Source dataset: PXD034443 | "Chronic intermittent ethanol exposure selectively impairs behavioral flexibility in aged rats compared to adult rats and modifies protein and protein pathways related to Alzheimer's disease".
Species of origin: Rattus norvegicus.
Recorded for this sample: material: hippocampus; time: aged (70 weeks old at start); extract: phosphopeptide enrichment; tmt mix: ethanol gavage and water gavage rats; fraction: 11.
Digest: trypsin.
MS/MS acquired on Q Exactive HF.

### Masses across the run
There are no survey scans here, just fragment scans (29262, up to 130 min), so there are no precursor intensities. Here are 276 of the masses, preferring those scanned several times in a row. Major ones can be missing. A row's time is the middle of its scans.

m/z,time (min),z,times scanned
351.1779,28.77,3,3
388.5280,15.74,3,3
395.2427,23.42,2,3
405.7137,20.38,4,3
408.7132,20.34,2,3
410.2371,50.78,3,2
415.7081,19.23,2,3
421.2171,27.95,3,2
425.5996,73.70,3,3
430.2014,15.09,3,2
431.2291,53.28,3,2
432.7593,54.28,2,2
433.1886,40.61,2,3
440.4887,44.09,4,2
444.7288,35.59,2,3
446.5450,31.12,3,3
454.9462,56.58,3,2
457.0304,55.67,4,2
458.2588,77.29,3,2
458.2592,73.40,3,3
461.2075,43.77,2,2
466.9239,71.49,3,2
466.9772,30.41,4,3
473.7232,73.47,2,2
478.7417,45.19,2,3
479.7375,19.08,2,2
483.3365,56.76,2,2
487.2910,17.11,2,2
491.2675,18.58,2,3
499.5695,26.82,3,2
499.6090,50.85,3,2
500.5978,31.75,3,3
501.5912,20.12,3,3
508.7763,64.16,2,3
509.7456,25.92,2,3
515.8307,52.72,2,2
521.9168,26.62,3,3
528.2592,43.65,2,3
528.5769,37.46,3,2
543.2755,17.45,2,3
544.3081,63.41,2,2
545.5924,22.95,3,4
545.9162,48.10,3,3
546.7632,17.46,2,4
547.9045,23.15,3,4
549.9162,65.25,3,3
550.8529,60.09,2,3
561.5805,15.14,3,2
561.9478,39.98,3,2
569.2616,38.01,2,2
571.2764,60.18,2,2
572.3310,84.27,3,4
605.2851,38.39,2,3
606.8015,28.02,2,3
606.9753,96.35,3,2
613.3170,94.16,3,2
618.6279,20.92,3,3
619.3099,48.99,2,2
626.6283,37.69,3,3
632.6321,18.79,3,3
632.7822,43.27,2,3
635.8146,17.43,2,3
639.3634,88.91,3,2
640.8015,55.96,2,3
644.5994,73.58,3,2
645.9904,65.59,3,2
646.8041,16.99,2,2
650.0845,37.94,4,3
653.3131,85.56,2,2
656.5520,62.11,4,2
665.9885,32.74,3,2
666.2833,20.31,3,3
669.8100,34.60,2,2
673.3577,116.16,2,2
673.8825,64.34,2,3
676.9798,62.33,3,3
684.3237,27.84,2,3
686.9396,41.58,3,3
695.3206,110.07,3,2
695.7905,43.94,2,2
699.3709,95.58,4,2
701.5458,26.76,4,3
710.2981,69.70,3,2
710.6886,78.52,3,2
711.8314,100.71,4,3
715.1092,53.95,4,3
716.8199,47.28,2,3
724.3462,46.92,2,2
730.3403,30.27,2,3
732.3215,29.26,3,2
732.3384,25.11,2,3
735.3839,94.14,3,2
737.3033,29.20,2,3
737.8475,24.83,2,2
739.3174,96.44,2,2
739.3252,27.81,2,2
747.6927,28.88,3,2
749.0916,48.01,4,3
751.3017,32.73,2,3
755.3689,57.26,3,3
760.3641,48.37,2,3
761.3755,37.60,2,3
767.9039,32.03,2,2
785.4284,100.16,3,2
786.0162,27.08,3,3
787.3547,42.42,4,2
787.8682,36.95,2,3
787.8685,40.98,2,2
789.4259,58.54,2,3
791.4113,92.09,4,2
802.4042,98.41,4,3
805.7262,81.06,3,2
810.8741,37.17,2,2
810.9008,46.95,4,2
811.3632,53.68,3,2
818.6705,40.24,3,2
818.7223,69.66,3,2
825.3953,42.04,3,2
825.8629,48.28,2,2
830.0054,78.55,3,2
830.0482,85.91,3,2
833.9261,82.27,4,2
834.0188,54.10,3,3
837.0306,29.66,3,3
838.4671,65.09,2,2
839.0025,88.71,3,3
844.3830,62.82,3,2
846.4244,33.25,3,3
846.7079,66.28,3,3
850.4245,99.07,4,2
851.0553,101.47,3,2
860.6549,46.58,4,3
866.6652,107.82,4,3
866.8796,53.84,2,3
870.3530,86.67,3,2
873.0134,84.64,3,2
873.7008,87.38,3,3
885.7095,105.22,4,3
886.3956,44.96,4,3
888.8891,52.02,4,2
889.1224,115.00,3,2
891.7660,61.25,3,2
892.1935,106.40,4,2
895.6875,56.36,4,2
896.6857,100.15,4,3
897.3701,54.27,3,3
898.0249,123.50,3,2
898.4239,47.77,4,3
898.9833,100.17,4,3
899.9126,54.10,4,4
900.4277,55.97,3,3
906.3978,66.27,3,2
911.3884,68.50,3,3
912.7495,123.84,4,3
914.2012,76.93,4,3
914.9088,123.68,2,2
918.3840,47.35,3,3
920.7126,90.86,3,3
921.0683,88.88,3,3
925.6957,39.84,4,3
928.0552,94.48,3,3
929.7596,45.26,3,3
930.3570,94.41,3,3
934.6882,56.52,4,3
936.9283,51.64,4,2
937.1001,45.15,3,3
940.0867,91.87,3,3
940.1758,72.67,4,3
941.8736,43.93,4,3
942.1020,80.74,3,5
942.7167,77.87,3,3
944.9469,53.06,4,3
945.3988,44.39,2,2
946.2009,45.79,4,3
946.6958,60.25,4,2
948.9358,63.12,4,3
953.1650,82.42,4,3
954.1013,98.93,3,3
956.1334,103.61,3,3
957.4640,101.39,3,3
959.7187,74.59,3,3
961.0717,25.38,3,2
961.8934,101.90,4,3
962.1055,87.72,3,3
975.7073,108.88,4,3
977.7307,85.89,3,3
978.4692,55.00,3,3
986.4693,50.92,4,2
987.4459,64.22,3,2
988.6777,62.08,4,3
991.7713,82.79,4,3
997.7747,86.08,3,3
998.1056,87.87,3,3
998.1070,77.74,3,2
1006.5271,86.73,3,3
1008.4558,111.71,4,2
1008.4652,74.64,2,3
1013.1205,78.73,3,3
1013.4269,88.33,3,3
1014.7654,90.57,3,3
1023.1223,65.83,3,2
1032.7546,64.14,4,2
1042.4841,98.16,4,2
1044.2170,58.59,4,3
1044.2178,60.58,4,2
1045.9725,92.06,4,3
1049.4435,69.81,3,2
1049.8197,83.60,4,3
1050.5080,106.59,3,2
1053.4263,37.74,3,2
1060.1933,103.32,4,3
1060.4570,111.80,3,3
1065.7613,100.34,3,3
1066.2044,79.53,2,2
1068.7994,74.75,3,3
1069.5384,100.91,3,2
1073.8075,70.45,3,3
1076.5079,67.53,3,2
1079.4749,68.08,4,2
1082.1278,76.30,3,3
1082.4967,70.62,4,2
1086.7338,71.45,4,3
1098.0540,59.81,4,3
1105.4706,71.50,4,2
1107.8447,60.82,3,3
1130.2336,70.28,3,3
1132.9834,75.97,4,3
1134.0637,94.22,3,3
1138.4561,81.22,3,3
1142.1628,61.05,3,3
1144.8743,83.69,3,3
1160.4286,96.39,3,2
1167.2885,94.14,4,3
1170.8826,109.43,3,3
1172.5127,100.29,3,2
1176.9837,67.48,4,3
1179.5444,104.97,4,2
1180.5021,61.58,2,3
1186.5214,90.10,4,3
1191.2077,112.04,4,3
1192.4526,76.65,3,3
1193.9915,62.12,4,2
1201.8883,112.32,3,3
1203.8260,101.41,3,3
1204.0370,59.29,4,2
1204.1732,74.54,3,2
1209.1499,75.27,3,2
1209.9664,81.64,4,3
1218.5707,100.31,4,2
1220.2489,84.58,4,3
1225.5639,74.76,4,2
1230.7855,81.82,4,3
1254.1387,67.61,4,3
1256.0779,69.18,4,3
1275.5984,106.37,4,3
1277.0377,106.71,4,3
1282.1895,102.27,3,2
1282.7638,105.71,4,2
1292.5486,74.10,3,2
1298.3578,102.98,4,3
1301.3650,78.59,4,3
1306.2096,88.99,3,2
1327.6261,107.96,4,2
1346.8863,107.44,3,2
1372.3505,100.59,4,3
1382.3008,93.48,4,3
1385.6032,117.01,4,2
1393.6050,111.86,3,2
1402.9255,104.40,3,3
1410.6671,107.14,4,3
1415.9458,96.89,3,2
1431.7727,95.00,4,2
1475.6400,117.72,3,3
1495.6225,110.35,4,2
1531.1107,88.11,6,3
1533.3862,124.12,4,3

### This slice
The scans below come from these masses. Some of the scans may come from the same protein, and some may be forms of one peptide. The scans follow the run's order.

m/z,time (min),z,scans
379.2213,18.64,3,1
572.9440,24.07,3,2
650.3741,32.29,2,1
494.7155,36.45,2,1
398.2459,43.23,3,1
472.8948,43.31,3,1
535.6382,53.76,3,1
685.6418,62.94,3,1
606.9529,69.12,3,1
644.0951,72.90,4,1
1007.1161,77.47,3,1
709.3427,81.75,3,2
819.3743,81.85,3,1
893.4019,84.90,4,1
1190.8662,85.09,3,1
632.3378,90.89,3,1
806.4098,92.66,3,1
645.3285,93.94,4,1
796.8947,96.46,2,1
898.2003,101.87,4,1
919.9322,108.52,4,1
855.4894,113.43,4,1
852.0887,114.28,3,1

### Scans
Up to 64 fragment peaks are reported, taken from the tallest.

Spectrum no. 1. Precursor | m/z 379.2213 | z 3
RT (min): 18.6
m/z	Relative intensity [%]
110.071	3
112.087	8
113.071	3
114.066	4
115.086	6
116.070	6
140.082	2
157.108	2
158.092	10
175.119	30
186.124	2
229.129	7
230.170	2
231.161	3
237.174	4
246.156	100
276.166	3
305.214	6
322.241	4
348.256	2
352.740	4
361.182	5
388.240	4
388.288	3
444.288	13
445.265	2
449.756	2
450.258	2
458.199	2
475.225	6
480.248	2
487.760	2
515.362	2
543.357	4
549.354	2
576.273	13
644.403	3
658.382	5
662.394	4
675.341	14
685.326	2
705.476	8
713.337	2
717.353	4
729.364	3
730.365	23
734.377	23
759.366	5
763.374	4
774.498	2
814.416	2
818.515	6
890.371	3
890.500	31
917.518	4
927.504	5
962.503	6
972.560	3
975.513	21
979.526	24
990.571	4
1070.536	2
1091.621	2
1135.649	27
Matched peaks:
- imm. R-NH3, 112.09
- y1-H2O, 157.11
- y1-NH3, 158.09
- y1, 175.12
- y2-NH3, 229.13
- b1²⁺, 231.16
- y2, 246.16
- tag ion, 305.21
- y3, 361.18
- b4²⁺, 388.24
- y4-NH3, 458.20
- y4, 475.23
- b2-NH3, 543.36
- y5, 576.27
- b3-NH3, 644.40
- y6, 675.34
- b5, 890.50
- precursor, 1135.65
Proposed sequence: [+304.2071]-RVTNDAR
Certainty: firm
Lower-ranked matches: -
Source protein: Synaptosomal-associated protein 25 (Snap25, P60881)

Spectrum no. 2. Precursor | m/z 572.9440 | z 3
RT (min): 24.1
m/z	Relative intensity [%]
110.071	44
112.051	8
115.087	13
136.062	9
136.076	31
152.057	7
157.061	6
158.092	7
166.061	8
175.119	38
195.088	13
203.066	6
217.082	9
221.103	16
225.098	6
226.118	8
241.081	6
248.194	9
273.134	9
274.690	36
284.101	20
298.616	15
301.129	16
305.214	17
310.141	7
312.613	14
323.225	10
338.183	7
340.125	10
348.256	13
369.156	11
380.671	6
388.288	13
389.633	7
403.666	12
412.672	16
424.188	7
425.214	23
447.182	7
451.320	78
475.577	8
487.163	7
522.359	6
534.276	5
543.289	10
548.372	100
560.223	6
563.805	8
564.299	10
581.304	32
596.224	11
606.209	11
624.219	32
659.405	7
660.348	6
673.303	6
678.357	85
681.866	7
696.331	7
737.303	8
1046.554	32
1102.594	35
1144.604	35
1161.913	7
Matched peaks:
- imm. H, 110.07
- b2-CH4SO, 221.10
- y2²⁺, 274.69
- tag ion, 305.21
- b5²⁺, 312.61
- internal-SHL, 338.18
- internal-HDS, 340.13
- b6²⁺, 369.16
- b7-H2O²⁺, 403.67
- b7²⁺, 412.67
- internal-SHLS, 425.21
- b8-H2O²⁺, 447.18
- y1, 451.32
- b4, 487.16
- y2, 548.37
- b5-CH4SO, 560.22
- a5, 596.22
- b5-H2O, 606.21
- b5, 624.22
- y3-H2O, 659.41
- b6-CH4SO, 673.30
- b6, 737.30
Proposed sequence: M[+15.9949]HDSHLSSEEPK[+304.2071]
Certainty: firm
Lower-ranked matches: -
Source protein: Excitatory amino acid transporter 2 (Slc1a2, P31596)

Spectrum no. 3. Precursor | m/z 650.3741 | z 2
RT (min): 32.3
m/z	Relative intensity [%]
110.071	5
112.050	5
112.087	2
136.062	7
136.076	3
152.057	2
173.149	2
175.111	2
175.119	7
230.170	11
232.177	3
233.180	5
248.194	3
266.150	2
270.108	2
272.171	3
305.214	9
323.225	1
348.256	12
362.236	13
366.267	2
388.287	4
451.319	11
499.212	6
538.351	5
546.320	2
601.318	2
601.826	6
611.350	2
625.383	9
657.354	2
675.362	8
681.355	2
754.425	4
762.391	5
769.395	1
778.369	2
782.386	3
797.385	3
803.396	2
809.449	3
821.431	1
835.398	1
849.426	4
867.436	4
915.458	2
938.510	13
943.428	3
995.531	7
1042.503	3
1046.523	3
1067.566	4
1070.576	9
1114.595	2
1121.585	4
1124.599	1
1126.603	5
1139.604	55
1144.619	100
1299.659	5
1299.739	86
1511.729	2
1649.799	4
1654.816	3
Matched peaks:
- tag ion, 305.21
- b1, 362.24
- y1, 451.32
- y2, 538.35
- b3, 546.32
- y3, 625.38
- b4-H2O, 657.35
- b4, 675.36
- y4, 754.43
- b5, 762.39
- a6, 821.43
- b6, 849.43
- y6, 938.51
- precursor, 1299.74
Proposed sequence: [+304.2071]-GPSESSK[+304.2071]
Certainty: good
Lower-ranked matches: -
Source protein: D-aminoacyl-tRNA deacylase (Dtd1, B0K014)

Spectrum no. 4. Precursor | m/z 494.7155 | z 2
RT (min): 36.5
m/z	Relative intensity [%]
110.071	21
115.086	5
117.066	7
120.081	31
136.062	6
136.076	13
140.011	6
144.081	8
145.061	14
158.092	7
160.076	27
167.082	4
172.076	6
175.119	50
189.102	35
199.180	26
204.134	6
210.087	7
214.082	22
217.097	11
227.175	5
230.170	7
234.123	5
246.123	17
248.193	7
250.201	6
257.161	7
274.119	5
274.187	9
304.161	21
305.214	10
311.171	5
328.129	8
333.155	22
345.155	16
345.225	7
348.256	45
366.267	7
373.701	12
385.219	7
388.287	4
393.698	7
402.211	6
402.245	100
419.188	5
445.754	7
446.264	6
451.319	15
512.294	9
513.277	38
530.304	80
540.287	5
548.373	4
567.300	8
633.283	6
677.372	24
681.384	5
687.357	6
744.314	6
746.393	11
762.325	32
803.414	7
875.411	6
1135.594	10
Matched peaks: none made
Proposed sequence: not identified

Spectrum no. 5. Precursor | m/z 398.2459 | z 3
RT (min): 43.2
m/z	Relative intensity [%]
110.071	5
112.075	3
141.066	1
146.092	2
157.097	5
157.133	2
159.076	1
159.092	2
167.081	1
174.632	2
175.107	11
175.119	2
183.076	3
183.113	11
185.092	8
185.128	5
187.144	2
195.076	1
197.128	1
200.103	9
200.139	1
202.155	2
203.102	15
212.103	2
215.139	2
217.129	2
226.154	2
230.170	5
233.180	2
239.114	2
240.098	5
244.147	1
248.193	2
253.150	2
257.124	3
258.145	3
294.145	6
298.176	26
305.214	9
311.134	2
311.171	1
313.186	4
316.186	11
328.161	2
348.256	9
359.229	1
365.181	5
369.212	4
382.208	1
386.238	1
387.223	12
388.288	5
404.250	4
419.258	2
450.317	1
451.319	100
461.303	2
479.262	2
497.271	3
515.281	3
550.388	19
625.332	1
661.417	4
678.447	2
Matched peaks:
- internal-IA-CO, 157.13
- a2, 175.11
- b2-H2O, 185.09
- internal-IA, 185.13
- internal-TI-CO, 187.14
- internal-TI-H2O, 197.13
- internal-AQ, 200.10
- b2, 203.10
- internal-TI, 215.14
- internal-QQ, 257.12
- b3-H2O, 298.18
- tag ion, 305.21
- internal-IAQ, 313.19
- b3, 316.19
- internal-AQQ, 328.16
- a4, 359.23
- b4-H2O, 369.21
- b4, 387.22
- y1, 451.32
- b5-H2O, 497.27
- b5, 515.28
- y2, 550.39
- b6-H2O, 625.33
- y3-NH3, 661.42
- y3, 678.45
Proposed sequence: TTIAQQVK[+304.2071]
Certainty: firm
Lower-ranked matches: -
Source protein: Vesicle-fusing ATPase (Nsf, Q9QUL6)

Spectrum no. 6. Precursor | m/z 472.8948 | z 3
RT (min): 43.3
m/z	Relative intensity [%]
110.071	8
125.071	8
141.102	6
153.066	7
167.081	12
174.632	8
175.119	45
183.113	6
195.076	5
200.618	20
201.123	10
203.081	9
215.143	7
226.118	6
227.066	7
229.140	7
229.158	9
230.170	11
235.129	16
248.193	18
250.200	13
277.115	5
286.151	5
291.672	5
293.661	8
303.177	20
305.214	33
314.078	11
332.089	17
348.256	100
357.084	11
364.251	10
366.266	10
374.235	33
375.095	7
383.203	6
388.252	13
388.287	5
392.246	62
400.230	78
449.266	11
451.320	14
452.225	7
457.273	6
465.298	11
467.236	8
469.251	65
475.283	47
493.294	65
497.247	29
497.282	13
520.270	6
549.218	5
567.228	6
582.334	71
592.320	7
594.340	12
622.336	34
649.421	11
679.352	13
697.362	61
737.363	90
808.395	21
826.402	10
Matched peaks:
- y1, 175.12
- y3²⁺, 200.62
- internal-PQ, 226.12
- y4-H3PO4²⁺, 235.13
- y2-NH3, 286.15
- y5-H3PO4²⁺, 291.67
- y2, 303.18
- tag ion, 305.21
- a1, 364.25
- y3-NH3, 383.20
- b1, 392.25
- y3, 400.23
- a2, 465.30
- y4-H3PO4, 469.25
- b2-H2O, 475.28
- b2, 493.29
- y4-H2O, 549.22
- y4, 567.23
- y5-H3PO4, 582.33
- a3, 594.34
- b3, 622.34
- y6-H3PO4, 697.36
- b4, 737.36
- y7-H3PO4, 826.40
Proposed sequence: [+304.2071]-STEDLS[+79.9663]PQR
Certainty: firm
Lower-ranked matches: -
Source protein: Erbin (Erbin, A0A8I6AE43)

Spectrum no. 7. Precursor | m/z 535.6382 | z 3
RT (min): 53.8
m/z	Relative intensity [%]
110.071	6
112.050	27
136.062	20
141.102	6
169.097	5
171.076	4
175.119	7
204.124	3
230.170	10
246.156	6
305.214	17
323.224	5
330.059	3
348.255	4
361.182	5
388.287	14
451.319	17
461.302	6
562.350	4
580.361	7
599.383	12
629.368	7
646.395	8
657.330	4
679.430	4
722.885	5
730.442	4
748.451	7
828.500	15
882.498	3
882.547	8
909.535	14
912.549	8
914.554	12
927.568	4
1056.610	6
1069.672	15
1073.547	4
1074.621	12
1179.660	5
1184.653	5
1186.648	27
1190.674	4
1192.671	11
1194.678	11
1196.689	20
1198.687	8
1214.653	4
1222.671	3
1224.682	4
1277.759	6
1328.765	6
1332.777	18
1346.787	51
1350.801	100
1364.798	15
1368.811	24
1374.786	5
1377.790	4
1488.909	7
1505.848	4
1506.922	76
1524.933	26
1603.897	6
Matched peaks:
- tag ion, 305.21
- y1, 451.32
- y2-H2O, 562.35
- y2, 580.36
- b3-NH3, 629.37
- b3, 646.40
- y3, 679.43
- y4-H3PO4, 748.45
- b5-H3PO4, 828.50
- b6-H3PO4, 927.57
- b7-H3PO4, 1056.61
Proposed sequence: [+304.2071]-GQRLS[+79.9663]VEK[+304.2071]
Certainty: good
Lower-ranked matches: -
Source protein: Rho GTPase activating protein 31 (Arhgap31, D4A987)

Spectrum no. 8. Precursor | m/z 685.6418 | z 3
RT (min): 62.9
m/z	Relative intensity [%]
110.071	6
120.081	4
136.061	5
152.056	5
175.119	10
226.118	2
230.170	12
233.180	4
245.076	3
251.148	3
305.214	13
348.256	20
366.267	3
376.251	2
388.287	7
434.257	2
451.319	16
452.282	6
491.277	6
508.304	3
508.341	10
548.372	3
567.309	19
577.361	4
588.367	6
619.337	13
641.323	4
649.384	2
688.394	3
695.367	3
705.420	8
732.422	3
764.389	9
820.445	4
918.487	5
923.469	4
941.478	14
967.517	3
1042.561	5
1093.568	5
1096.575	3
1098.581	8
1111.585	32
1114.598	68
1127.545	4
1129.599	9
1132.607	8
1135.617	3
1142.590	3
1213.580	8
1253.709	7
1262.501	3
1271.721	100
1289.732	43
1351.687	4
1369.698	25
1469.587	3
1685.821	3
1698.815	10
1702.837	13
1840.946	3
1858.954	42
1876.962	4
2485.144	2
Matched peaks:
- y1, 175.12
- y4-H3PO4²⁺, 251.15
- tag ion, 305.21
- a1, 348.26
- b1, 376.25
- b2, 491.28
- b3, 619.34
- b4, 732.42
- b6, 918.49
Proposed sequence: [+304.2071]-ADQLADES[+79.9663]LES[+79.9663]TRR
Certainty: tentative
Lower-ranked matches: [+304.2071]-ADQLADES[+79.9663]LEST[+79.9663]RR - speculative; [+304.2071]-ADQLADESLES[+79.9663]T[+79.9663]RR - speculative
The site of the modification is ambiguous.
Source protein: Synaptosomal-associated protein 25 (Snap25, P60881)

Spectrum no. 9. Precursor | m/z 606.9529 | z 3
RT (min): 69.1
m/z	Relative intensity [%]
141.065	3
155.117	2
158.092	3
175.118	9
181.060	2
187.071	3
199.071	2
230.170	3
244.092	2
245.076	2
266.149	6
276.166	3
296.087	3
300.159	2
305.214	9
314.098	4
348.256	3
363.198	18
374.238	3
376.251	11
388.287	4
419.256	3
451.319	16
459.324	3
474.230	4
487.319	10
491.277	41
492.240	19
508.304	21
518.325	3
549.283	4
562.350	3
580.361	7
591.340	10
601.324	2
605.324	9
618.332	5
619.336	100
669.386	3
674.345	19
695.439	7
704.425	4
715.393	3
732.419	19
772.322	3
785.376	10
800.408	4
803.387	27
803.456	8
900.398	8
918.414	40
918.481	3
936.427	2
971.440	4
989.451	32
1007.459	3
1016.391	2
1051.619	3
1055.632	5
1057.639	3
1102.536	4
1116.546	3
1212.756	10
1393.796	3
Matched peaks:
- y1-NH3, 158.09
- y1, 175.12
- internal-AD, 187.07
- internal-DQ, 244.09
- internal-DE, 245.08
- y2, 276.17
- tag ion, 305.21
- a1, 348.26
- y3, 363.20
- b1, 376.25
- y4-H2O, 474.23
- b2, 491.28
- y4, 492.24
- a3, 591.34
- b3-H2O, 601.32
- y5, 605.32
- b3, 619.34
- y6-H3PO4, 674.35
- a4, 704.43
- b4-NH3, 715.39
- b4, 732.42
- y6, 772.32
- y7-H3PO4, 803.39
- b5, 803.46
- y8-H3PO4, 918.41
- b6, 918.48
- y9-H3PO4, 989.45
- y8, 1016.39
- y10-H3PO4, 1102.54
- b8-H3PO4, 1116.55
Proposed sequence: [+304.2071]-ADQLADES[+79.9663]LESTR
Certainty: firm
Lower-ranked matches: -
Source protein: Synaptosomal-associated protein 25 (Snap25, P60881)

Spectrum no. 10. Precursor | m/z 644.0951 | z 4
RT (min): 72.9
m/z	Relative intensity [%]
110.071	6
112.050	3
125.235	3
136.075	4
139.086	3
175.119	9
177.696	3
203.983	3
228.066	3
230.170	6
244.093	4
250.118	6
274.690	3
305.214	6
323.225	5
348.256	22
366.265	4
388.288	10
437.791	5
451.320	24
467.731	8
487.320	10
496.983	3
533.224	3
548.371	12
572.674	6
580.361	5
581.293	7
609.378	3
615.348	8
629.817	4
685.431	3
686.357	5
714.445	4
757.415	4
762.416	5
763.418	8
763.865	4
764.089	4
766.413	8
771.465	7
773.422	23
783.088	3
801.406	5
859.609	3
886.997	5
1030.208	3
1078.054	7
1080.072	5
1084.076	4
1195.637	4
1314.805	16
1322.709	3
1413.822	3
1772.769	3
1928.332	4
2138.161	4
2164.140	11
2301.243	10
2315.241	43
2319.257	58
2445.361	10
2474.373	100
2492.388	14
Matched peaks:
- y2²⁺, 274.69
- tag ion, 305.21
- y5²⁺, 437.79
- y1, 451.32
- b6-H3PO4²⁺, 467.73
- y2, 548.37
- b8-H3PO4²⁺, 581.29
- y8²⁺, 609.38
- b9-H3PO4²⁺, 629.82
- b10-H3PO4²⁺, 686.36
- y10²⁺, 714.45
- y11²⁺, 771.47
- b12-H3PO4²⁺, 801.41
- y9, 1314.81
Proposed sequence: [+304.2071]-S[+79.9663]SSRDDNLPLTEAVRPK[+304.2071]
Certainty: tentative
Lower-ranked matches: [+304.2071]-SS[+79.9663]SRDDNLPLTEAVRPK[+304.2071] - speculative; [+304.2071]-SSS[+79.9663]RDDNLPLTEAVRPK[+304.2071] - speculative
The site of the modification is ambiguous.
Source protein: Synapse-associated protein 1 (Syap1, A6K2N4)

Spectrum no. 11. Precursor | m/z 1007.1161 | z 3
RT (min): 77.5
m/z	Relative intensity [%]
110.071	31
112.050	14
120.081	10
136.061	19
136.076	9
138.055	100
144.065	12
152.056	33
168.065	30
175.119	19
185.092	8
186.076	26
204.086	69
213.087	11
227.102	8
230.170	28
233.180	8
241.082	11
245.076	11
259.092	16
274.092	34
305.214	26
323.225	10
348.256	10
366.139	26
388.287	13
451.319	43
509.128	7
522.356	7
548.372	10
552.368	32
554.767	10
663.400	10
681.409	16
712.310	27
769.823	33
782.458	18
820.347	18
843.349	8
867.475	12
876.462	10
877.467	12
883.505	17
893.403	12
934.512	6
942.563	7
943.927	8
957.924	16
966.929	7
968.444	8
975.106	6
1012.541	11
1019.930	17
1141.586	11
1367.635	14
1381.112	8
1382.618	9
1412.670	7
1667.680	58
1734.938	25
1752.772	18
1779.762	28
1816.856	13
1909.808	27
Matched peaks:
- tag ion, 305.21
- y1, 451.32
- y2, 552.37
- b6²⁺, 554.77
- y3-H2O, 663.40
- y3, 681.41
- b9-H3PO4²⁺, 712.31
- b10-H3PO4²⁺, 769.82
- y4, 782.46
- y5, 883.51
- y6, 1012.54
- b14-H3PO4²⁺, 1019.93
- y7, 1141.59
- b11-H3PO4, 1667.68
- b13-H3PO4, 1909.81
Proposed sequence: [+304.2071]-REEEMEMS[+79.9663]DDEIEETTETK[+304.2071]
Certainty: firm
Lower-ranked matches: -
Source protein: Ecto-NOX disulfide-thiol exchanger 2 (Enox2, A0ABK0M423)

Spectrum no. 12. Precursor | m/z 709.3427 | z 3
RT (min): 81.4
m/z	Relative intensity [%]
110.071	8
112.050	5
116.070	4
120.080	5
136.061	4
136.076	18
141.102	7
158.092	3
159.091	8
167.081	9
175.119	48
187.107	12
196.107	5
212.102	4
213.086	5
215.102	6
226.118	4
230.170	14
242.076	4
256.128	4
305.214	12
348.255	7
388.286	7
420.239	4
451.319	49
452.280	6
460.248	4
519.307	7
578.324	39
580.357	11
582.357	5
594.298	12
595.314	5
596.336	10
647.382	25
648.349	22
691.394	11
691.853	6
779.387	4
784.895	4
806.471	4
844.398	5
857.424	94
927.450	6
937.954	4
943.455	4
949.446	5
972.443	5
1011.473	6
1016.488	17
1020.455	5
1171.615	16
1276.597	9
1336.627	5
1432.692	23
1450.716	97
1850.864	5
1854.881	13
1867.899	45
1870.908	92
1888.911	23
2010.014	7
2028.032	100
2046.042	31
Matched peaks:
- imm. F, 120.08
- y1-NH3, 158.09
- imm. W, 159.09
- y1, 175.12
- tag ion, 305.21
- b1, 452.28
- y4, 460.25
- b3-H3PO4, 578.32
- internal-PPQRD, 594.30
- b10-H3PO4²⁺, 691.85
- b11-H3PO4²⁺, 784.90
- y7, 857.42
- b14-H3PO4²⁺, 927.45
- y8, 972.44
- b8-H3PO4, 1171.62
- y11-NH3, 1336.63
- y12-H2O, 1432.69
- y12, 1450.72
Proposed sequence: [+304.2071]-FGS[+79.9663]PPQRDPNWIGDR
Certainty: firm
Lower-ranked matches: -
Source protein: Protein CASC3 (Casc3, Q8K3X0)

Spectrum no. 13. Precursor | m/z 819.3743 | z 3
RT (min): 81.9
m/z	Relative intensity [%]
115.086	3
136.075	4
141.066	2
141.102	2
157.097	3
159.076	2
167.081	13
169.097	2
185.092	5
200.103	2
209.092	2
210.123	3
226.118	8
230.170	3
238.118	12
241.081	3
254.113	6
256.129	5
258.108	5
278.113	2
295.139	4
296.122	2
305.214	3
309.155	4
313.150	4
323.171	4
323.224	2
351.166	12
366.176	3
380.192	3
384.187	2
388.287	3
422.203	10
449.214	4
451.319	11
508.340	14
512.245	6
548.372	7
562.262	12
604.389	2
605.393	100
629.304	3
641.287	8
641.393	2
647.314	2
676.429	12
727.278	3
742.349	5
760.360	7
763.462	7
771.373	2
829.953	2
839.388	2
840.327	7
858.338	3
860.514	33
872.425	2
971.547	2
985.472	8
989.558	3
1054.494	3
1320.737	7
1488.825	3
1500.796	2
Matched peaks: none made
Proposed sequence: no reliable match

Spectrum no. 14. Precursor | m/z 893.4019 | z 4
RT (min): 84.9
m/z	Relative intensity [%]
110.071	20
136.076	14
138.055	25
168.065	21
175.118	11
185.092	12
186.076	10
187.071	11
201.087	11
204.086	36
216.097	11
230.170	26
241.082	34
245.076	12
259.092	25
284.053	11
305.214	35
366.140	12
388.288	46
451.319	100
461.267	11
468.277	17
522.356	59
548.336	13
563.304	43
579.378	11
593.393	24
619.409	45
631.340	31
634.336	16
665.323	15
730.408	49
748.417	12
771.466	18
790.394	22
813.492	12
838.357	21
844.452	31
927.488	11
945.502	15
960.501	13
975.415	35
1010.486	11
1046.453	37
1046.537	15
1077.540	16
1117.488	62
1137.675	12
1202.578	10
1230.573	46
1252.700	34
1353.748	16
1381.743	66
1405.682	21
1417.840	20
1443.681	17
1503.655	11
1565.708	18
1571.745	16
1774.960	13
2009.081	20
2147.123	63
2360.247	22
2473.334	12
Matched peaks:
- imm. H, 110.07
- imm. Y, 136.08
- y1, 175.12
- tag ion, 305.21
- b1, 468.28
- y5, 563.30
- b2, 631.34
- b3, 730.41
- y8-H3PO4, 790.39
- b4, 844.45
- b5-H2O, 927.49
- b5, 945.50
- y10-H3PO4, 960.50
- b6, 1046.54
- y15-H3PO4, 1405.68
- y15, 1503.66
- y16-H3PO4, 1565.71
Proposed sequence: [+304.2071]-YYVNTTTNETTWEC[+57.0215]PSSSSGISAS[+79.9663]PGPHR
Certainty: fair
Lower-ranked matches: [+304.2071]-YYVNTTTNETTWEC[+57.0215]PSSSSGIS[+79.9663]ASPGPHR - speculative
The site of the modification is ambiguous.
Source protein: Growth arrest-specific protein 7 (Gas7, A0A8I5ZM72)

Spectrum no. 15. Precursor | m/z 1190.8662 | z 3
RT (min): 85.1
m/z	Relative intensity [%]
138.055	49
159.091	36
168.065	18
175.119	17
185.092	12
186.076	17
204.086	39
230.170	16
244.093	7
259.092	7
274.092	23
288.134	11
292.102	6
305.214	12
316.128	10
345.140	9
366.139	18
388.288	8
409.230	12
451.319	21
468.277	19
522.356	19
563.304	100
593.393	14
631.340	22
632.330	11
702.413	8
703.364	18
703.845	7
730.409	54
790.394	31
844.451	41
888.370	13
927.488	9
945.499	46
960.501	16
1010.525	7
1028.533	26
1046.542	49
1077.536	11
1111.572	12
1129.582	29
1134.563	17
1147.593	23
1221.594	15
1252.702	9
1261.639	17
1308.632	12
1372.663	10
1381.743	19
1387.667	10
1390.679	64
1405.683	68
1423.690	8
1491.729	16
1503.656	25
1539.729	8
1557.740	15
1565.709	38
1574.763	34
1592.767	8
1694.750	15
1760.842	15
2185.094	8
Matched peaks:
- imm. W, 159.09
- y1, 175.12
- internal-PS, 185.09
- internal-NE, 244.09
- internal-TW, 288.13
- tag ion, 305.21
- internal-WE, 316.13
- internal-TNE, 345.14
- y3, 409.23
- b1, 468.28
- y5, 563.30
- b2, 631.34
- y6-H3PO4, 632.33
- a3, 702.41
- y7-H3PO4, 703.36
- b3, 730.41
- y8-H3PO4, 790.39
- b4, 844.45
- y8, 888.37
- b5-H2O, 927.49
- b5, 945.50
- y10-H3PO4, 960.50
- b6-H2O, 1028.53
- b6, 1046.54
- b7-H2O, 1129.58
- y12-H3PO4, 1134.56
- b7, 1147.59
- y13-H3PO4, 1221.59
- b8, 1261.64
- y14-H3PO4, 1308.63
- b9-H2O, 1372.66
- b9, 1390.68
- y15-H3PO4, 1405.68
- b10, 1491.73
- y15, 1503.66
- y16-H3PO4, 1565.71
- b11-H2O, 1574.76
- b11, 1592.77
- y17-H3PO4, 1694.75
- b12-H2O, 1760.84
Proposed sequence: [+304.2071]-YYVNTTTNETTWEC[+57.0215]PSSSSGISAS[+79.9663]PGPHR
Certainty: firm
Lower-ranked matches: -
Source protein: Growth arrest-specific protein 7 (Gas7, A0A8I5ZM72)

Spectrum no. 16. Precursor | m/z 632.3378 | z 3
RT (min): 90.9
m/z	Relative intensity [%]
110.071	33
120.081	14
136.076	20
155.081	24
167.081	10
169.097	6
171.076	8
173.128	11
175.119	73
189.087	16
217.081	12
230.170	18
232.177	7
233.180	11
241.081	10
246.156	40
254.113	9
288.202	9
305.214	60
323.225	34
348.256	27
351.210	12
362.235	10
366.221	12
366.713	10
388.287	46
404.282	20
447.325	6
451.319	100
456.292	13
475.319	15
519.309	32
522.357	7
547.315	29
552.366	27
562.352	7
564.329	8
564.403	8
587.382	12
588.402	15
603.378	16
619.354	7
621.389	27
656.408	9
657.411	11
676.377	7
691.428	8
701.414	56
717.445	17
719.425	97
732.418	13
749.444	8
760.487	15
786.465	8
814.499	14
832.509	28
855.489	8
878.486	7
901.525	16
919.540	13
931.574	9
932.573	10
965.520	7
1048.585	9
Matched peaks:
- tag ion, 305.21
- b1, 404.28
- y1, 451.32
- b2, 519.31
- y2, 552.37
- y3-H3PO4, 621.39
- a4, 691.43
- b4-H2O, 701.41
- b4, 719.43
- y4-H3PO4, 749.44
- b5-H2O, 814.50
- b5, 832.51
- y5-H3PO4, 878.49
- b6-H2O, 901.53
- b6, 919.54
- y6-H3PO4, 965.52
- b7, 1048.59
Proposed sequence: [+304.2071]-VDLSISEQS[+79.9663]TK[+304.2071]
Certainty: firm
Lower-ranked matches: -
Source protein: Protein FAM81A (Fam81a, D4A7T8)

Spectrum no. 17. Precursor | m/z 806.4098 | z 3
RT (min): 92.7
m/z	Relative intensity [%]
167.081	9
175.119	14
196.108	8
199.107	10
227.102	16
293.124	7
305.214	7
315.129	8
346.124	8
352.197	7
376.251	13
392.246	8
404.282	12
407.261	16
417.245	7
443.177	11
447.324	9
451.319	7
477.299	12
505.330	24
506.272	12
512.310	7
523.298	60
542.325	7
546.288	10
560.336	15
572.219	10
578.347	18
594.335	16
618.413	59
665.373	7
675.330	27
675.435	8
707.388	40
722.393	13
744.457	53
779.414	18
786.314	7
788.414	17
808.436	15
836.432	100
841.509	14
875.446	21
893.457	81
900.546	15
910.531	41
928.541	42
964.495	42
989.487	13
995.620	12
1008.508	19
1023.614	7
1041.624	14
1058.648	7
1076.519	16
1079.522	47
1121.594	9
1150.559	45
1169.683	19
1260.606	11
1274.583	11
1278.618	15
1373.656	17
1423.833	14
Matched peaks:
- y1, 175.12
- tag ion, 305.21
- internal-QAD, 315.13
- y3-NH3, 352.20
- b1, 392.25
- b2, 505.33
- y5-NH3, 506.27
- y5, 523.30
- y6, 594.34
- b3, 618.41
- y7, 665.37
- b4, 675.44
- y8, 722.39
- b5-H3PO4, 744.46
- y9, 779.41
- y10, 836.43
- b6-H3PO4, 841.51
- y11, 893.46
- b7-H3PO4, 928.54
- y12, 964.50
- b7-H2O, 1008.51
- b8-H3PO4, 1041.62
- y13, 1079.52
- b8-H2O, 1121.59
- y14, 1150.56
- b9-H3PO4, 1169.68
- y15-H2O, 1260.61
- y15, 1278.62
Proposed sequence: [+304.2071]-SIIGS[+79.9663]PSLQADAGGGGAAPGPPR
Certainty: firm
Lower-ranked matches: -
Source protein: Synaptic Ras GTPase activating protein 1 (Syngap1, A0ABK0M863)

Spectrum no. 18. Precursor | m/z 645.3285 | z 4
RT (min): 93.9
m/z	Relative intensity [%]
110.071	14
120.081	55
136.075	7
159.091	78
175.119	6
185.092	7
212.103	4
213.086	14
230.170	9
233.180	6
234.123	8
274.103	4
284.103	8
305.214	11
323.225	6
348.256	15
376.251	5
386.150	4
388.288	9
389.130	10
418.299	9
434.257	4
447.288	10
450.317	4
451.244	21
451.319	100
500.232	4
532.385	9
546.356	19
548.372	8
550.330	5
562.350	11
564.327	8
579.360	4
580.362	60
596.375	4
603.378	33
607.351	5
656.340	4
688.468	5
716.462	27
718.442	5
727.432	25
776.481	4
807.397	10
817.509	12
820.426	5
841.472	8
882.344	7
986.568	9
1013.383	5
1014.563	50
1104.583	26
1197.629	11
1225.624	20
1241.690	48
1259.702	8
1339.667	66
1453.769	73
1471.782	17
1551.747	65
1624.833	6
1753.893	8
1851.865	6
Matched peaks:
- imm. F, 120.08
- imm. W, 159.09
- internal-PD-CO, 185.09
- internal-NP, 212.10
- internal-PD, 213.09
- tag ion, 305.21
- b1, 434.26
- b5-H3PO4²⁺, 451.24
- y1, 451.32
- b5²⁺, 500.23
- y2-H2O, 562.35
- b7-H3PO4²⁺, 564.33
- y2, 580.36
- y3, 727.43
- b11-H3PO4²⁺, 820.43
- y4, 841.47
- b6-H3PO4, 1014.56
- a7, 1197.63
- b7, 1225.62
- b8-H3PO4, 1241.69
- b8, 1339.67
- b10-H3PO4, 1453.77
- b10, 1551.75
- b12-H3PO4, 1753.89
- b12, 1851.87
Proposed sequence: [+304.2071]-ENRQS[+79.9663]IINPDWNFEK[+304.2071]
Certainty: firm
Lower-ranked matches: -
Source protein: Vesicle-fusing ATPase (Nsf, Q9QUL6)

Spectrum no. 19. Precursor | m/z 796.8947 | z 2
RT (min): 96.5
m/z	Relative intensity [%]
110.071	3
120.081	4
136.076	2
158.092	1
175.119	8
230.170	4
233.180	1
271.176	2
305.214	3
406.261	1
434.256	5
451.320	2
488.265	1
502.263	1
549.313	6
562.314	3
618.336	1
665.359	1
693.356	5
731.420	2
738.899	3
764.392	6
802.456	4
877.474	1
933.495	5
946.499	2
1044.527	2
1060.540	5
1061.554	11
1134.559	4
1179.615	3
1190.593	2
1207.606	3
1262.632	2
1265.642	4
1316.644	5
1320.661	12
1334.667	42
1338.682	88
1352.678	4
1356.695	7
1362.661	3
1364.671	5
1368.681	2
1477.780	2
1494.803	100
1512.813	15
Matched peaks:
- imm. F, 120.08
- y1-NH3, 158.09
- y1, 175.12
- y2-NH3, 271.18
- tag ion, 305.21
- a1, 406.26
- b1, 434.26
- y5, 549.31
- b2, 562.31
- y6-H3PO4, 618.34
- a3, 665.36
- b3, 693.36
- y7-H3PO4, 731.42
- b4, 764.39
- y8-H3PO4, 802.46
- b5, 877.47
- y9-H3PO4, 933.50
- b6-H3PO4, 946.50
- b8-H3PO4, 1060.54
- y10-H3PO4, 1061.55
- b9-H3PO4, 1207.61
Proposed sequence: [+304.2071]-EQMAIS[+79.9663]GGFIR
Certainty: firm
Lower-ranked matches: -
Source protein: Synaptosomal-associated protein 25 (Snap25, P60881)

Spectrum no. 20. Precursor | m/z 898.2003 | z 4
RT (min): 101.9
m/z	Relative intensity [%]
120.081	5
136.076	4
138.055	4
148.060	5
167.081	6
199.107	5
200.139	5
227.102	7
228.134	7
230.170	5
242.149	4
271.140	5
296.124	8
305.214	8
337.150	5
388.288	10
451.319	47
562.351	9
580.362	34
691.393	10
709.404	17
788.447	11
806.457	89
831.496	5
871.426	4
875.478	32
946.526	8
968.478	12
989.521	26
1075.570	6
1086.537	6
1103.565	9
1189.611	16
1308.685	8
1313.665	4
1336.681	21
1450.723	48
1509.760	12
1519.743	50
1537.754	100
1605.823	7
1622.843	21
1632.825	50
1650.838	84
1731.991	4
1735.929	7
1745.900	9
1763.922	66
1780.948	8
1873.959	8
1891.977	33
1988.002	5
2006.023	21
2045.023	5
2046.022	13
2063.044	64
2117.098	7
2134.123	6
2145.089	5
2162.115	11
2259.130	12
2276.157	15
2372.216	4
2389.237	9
Matched peaks:
- imm. F, 120.08
- internal-PE-CO, 199.11
- internal-NL-CO, 200.14
- internal-PE, 227.10
- internal-NL, 228.13
- internal-LQ, 242.15
- internal-NGV, 271.14
- tag ion, 305.21
- y1, 451.32
- y2-H2O, 562.35
- y2, 580.36
- y3-H2O, 691.39
- y3, 709.40
- y4-H2O, 788.45
- y4, 806.46
- b4, 831.50
- y5-H3PO4, 875.48
- b5, 946.53
- y6-H3PO4, 989.52
- b6, 1075.57
- y7-H3PO4, 1103.57
- b7, 1189.61
- a8, 1308.69
- b8, 1336.68
- b9, 1450.72
- a10, 1509.76
- b10-H2O, 1519.74
- b10, 1537.75
- a11, 1622.84
- b11-H2O, 1632.83
- b11, 1650.84
- a12, 1735.93
- b12-H2O, 1745.90
- b12, 1763.92
- b13-H2O, 1873.96
- b13, 1891.98
- b14-H2O, 1988.00
- b14, 2006.02
- b15-H2O, 2045.02
- b15-NH3, 2046.02
- b15, 2063.04
- a16, 2134.12
- b16-NH3, 2145.09
- b16, 2162.12
- b17-NH3, 2259.13
- b17, 2276.16
- b18-NH3, 2372.22
- b18, 2389.24
Proposed sequence: [+304.2071]-IRQEDENFNSLLQNGVNLNNS[+79.9663]PEEK[+304.2071]
Certainty: firm
Lower-ranked matches: -
Source protein: Erbin (Erbin, A0A8I6AE43)

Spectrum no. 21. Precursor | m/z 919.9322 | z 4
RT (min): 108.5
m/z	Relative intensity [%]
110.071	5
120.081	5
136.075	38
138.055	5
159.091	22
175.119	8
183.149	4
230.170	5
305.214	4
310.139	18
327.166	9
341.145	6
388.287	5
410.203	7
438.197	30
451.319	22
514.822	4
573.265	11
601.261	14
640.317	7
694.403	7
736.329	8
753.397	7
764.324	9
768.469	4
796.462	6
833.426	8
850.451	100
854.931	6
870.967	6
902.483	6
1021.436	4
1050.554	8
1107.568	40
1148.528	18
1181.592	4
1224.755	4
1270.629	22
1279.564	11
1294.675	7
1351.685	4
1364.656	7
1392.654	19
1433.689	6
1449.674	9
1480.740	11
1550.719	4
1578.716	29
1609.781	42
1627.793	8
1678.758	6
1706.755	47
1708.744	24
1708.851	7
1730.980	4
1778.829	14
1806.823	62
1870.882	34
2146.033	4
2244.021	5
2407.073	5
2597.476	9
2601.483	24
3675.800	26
Matched peaks:
- imm. H, 110.07
- imm. Y, 136.08
- imm. W, 159.09
- y1, 175.12
- tag ion, 305.21
- internal-PPD, 310.14
- internal-PDQ, 341.15
- internal-PPDQ, 438.20
- internal-PPDQY, 601.26
- y5, 640.32
- y6, 753.40
- internal-PPDQYY, 764.32
- y7-NH3, 833.43
- y7, 850.45
- b12-H3PO4²⁺, 854.93
- b6-H3PO4, 1050.55
- y9, 1107.57
- b6, 1148.53
- b7-H3PO4, 1181.59
- y10, 1270.63
- b7, 1279.56
- b8-H3PO4, 1294.68
- b9-H3PO4, 1351.69
- a8, 1364.66
- b8, 1392.65
- y11, 1433.69
- b9, 1449.67
- b10-H3PO4, 1480.74
- a10, 1550.72
- b10, 1578.72
- b11-H3PO4, 1609.78
- b25-NH3²⁺, 1678.76
- b12-H3PO4, 1708.85
- a12, 1778.83
- b12, 1806.82
- y15, 1870.88
- b16-H3PO4, 2146.03
- b16, 2244.02
- b17, 2407.07
Proposed sequence: [+304.2071]-LRS[+79.9663]YEDMIGEEVPPDQYYWAPLAQHER
Certainty: firm
Lower-ranked matches: -
Source protein: Catenin delta 1 (Ctnnd1, A0ABK0LIE1)

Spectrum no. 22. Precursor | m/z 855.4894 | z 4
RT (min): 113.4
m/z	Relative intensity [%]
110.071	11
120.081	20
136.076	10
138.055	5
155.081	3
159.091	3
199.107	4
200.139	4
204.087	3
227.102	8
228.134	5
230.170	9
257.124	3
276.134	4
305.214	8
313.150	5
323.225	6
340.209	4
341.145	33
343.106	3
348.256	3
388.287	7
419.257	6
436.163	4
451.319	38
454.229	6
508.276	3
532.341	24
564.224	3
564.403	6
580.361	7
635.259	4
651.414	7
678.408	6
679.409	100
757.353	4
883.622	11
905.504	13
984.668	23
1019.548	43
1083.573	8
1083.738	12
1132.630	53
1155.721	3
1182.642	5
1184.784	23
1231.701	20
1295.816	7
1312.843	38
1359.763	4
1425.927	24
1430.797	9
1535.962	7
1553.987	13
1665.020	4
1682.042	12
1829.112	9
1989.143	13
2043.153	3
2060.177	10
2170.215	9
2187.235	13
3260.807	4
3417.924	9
Matched peaks:
- imm. F, 120.08
- internal-PE-CO, 199.11
- internal-NL-CO, 200.14
- internal-PE, 227.10
- internal-NL, 228.13
- internal-QQ, 257.12
- internal-FQ, 276.13
- tag ion, 305.21
- internal-PEN, 341.15
- b1, 419.26
- internal-C[+57.0215]FQ, 436.16
- y1, 451.32
- internal-PENL, 454.23
- b2, 532.34
- internal-C[+57.0215]FQQ, 564.22
- a3, 651.41
- b3, 679.41
- y2, 883.62
- b5, 905.50
- y3, 984.67
- b6, 1019.55
- y4, 1083.74
- b7, 1132.63
- y5, 1184.78
- b8, 1231.70
- y6-NH3, 1295.82
- y6, 1312.84
- b9, 1359.76
- y7, 1425.93
- b10, 1430.80
- y8-H2O, 1535.96
- y8, 1553.99
- y9-NH3, 1665.02
- y9, 1682.04
- y10, 1829.11
- y11, 1989.14
- y12-NH3, 2043.15
- y12, 2060.18
- y13-H2O, 2170.22
Proposed sequence: [+304.2071]-NLFPENLVQAC[+57.0215]FQQIQTVTK[+304.2071]K[+304.2071]
Certainty: firm
Lower-ranked matches: -
Source protein: Excitatory amino acid transporter 2 (Slc1a2, P31596)

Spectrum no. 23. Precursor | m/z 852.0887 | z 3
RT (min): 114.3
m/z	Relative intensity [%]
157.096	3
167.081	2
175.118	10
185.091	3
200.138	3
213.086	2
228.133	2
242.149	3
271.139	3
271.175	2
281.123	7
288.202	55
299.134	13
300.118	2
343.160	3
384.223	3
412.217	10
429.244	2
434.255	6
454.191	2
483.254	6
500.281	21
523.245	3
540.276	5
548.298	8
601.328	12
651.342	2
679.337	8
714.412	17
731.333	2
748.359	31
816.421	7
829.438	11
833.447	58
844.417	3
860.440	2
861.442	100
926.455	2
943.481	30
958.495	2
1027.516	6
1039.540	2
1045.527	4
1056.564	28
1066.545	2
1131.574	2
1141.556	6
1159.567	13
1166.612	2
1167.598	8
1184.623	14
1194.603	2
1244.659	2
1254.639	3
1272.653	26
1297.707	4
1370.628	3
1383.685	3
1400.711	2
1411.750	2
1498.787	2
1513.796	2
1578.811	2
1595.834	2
Matched peaks:
- internal-PS-CO, 157.10
- internal-PS-H2O, 167.08
- y1, 175.12
- internal-PS, 185.09
- internal-NL-CO, 200.14
- internal-PD, 213.09
- internal-NL, 228.13
- internal-LQ, 242.15
- y2-NH3, 271.18
- internal-PSN-H2O, 281.12
- y2, 288.20
- internal-PSN, 299.13
- internal-LND, 343.16
- internal-LPSN, 412.22
- b1, 434.26
- y4-NH3, 483.25
- y4, 500.28
- internal-PSNLQ, 540.28
- b2, 548.30
- y5, 601.33
- a3, 651.34
- b3, 679.34
- y6, 714.41
- b4-H3PO4, 748.36
- y7, 829.44
- b5-H3PO4, 861.44
- y8-NH3, 926.46
- y8, 943.48
- b6-H3PO4, 958.50
- y9-NH3, 1039.54
- b7-H3PO4, 1045.53
- y9, 1056.56
- b8-H3PO4, 1159.57
- y10-H2O, 1166.61
- y10-NH3, 1167.60
- y10, 1184.62
- b9-H3PO4, 1272.65
- y11, 1297.71
- b9, 1370.63
- b10-H3PO4, 1400.71
- y12, 1411.75
- y13, 1498.79
- b11-H3PO4, 1513.80
- y14-NH3, 1578.81
- y14, 1595.83
Proposed sequence: [+304.2071]-ENMS[+79.9663]LPSNLQLNDLTPDIR
Certainty: firm
Lower-ranked matches: -
Source protein: Transmembrane protein 25 (Tmem25, A0A8L2Q9Y5)

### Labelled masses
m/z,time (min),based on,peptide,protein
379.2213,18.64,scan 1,[+304.2071]-RVTNDAR,Snap25
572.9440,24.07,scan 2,M[+15.9949]HDSHLSSEEPK[+304.2071],Slc1a2
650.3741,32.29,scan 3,[+304.2071]-GPSESSK[+304.2071],Dtd1
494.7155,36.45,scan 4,unknown,-
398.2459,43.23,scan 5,TTIAQQVK[+304.2071],Nsf
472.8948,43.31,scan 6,[+304.2071]-STEDLS[+79.9663]PQR,Erbin
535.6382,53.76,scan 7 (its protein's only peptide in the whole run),[+304.2071]-GQRLS[+79.9663]VEK[+304.2071],Arhgap31 (rests on one peptide)
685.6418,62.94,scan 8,[+304.2071]-ADQLADES[+79.9663]LES[+79.9663]TRR (site uncertain),Snap25
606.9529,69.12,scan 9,[+304.2071]-ADQLADES[+79.9663]LESTR,Snap25
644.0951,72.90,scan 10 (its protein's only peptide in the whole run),[+304.2071]-S[+79.9663]SSRDDNLPLTEAVRPK[+304.2071] (site uncertain),Syap1 (rests on one peptide)
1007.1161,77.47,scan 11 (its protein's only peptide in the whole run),[+304.2071]-REEEMEMS[+79.9663]DDEIEETTETK[+304.2071],Enox2 (rests on one peptide)
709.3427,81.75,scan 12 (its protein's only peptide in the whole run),[+304.2071]-FGS[+79.9663]PPQRDPNWIGDR,Casc3 (rests on one peptide)
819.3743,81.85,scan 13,unknown,-
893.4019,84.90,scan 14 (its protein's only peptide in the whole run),[+304.2071]-YYVNTTTNETTWEC[+57.0215]PSSSSGISAS[+79.9663]PGPHR (site uncertain),Gas7 (rests on one peptide)
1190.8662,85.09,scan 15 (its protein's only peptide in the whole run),[+304.2071]-YYVNTTTNETTWEC[+57.0215]PSSSSGISAS[+79.9663]PGPHR,Gas7 (rests on one peptide)
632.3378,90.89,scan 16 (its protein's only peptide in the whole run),[+304.2071]-VDLSISEQS[+79.9663]TK[+304.2071],Fam81a (rests on one peptide)
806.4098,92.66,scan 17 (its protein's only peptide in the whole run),[+304.2071]-SIIGS[+79.9663]PSLQADAGGGGAAPGPPR,Syngap1 (rests on one peptide)
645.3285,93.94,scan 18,[+304.2071]-ENRQS[+79.9663]IINPDWNFEK[+304.2071],Nsf
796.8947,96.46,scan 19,[+304.2071]-EQMAIS[+79.9663]GGFIR,Snap25
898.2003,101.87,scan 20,[+304.2071]-IRQEDENFNSLLQNGVNLNNS[+79.9663]PEEK[+304.2071],Erbin
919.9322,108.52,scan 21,[+304.2071]-LRS[+79.9663]YEDMIGEEVPPDQYYWAPLAQHER,Ctnnd1
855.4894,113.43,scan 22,[+304.2071]-NLFPENLVQAC[+57.0215]FQQIQTVTK[+304.2071]K[+304.2071],Slc1a2
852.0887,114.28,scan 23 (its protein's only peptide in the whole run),[+304.2071]-ENMS[+79.9663]LPSNLQLNDLTPDIR,Tmem25 (rests on one peptide)

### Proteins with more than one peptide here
- Scans 1, 8, 9 and 19: 4 peptides of Synaptosomal-associated protein 25 (Snap25, P60881). These scans cover residues 18-31 and 125-142 of its 206 residues.
- Scans 2 and 22: 2 peptides of Excitatory amino acid transporter 2 (Slc1a2, P31596). These scans cover residues 18-29 and 174-194 of its 573 residues.
- Scans 5 and 18: 2 peptides of Vesicle-fusing ATPase (Nsf, Q9QUL6). These scans cover residues 203-217 and 692-699 of its 744 residues.
- Scans 6 and 20: 2 peptides of Erbin (Erbin, A0A8I6AE43). These scans cover residues 692-716 and 848-856 of its 1451 residues.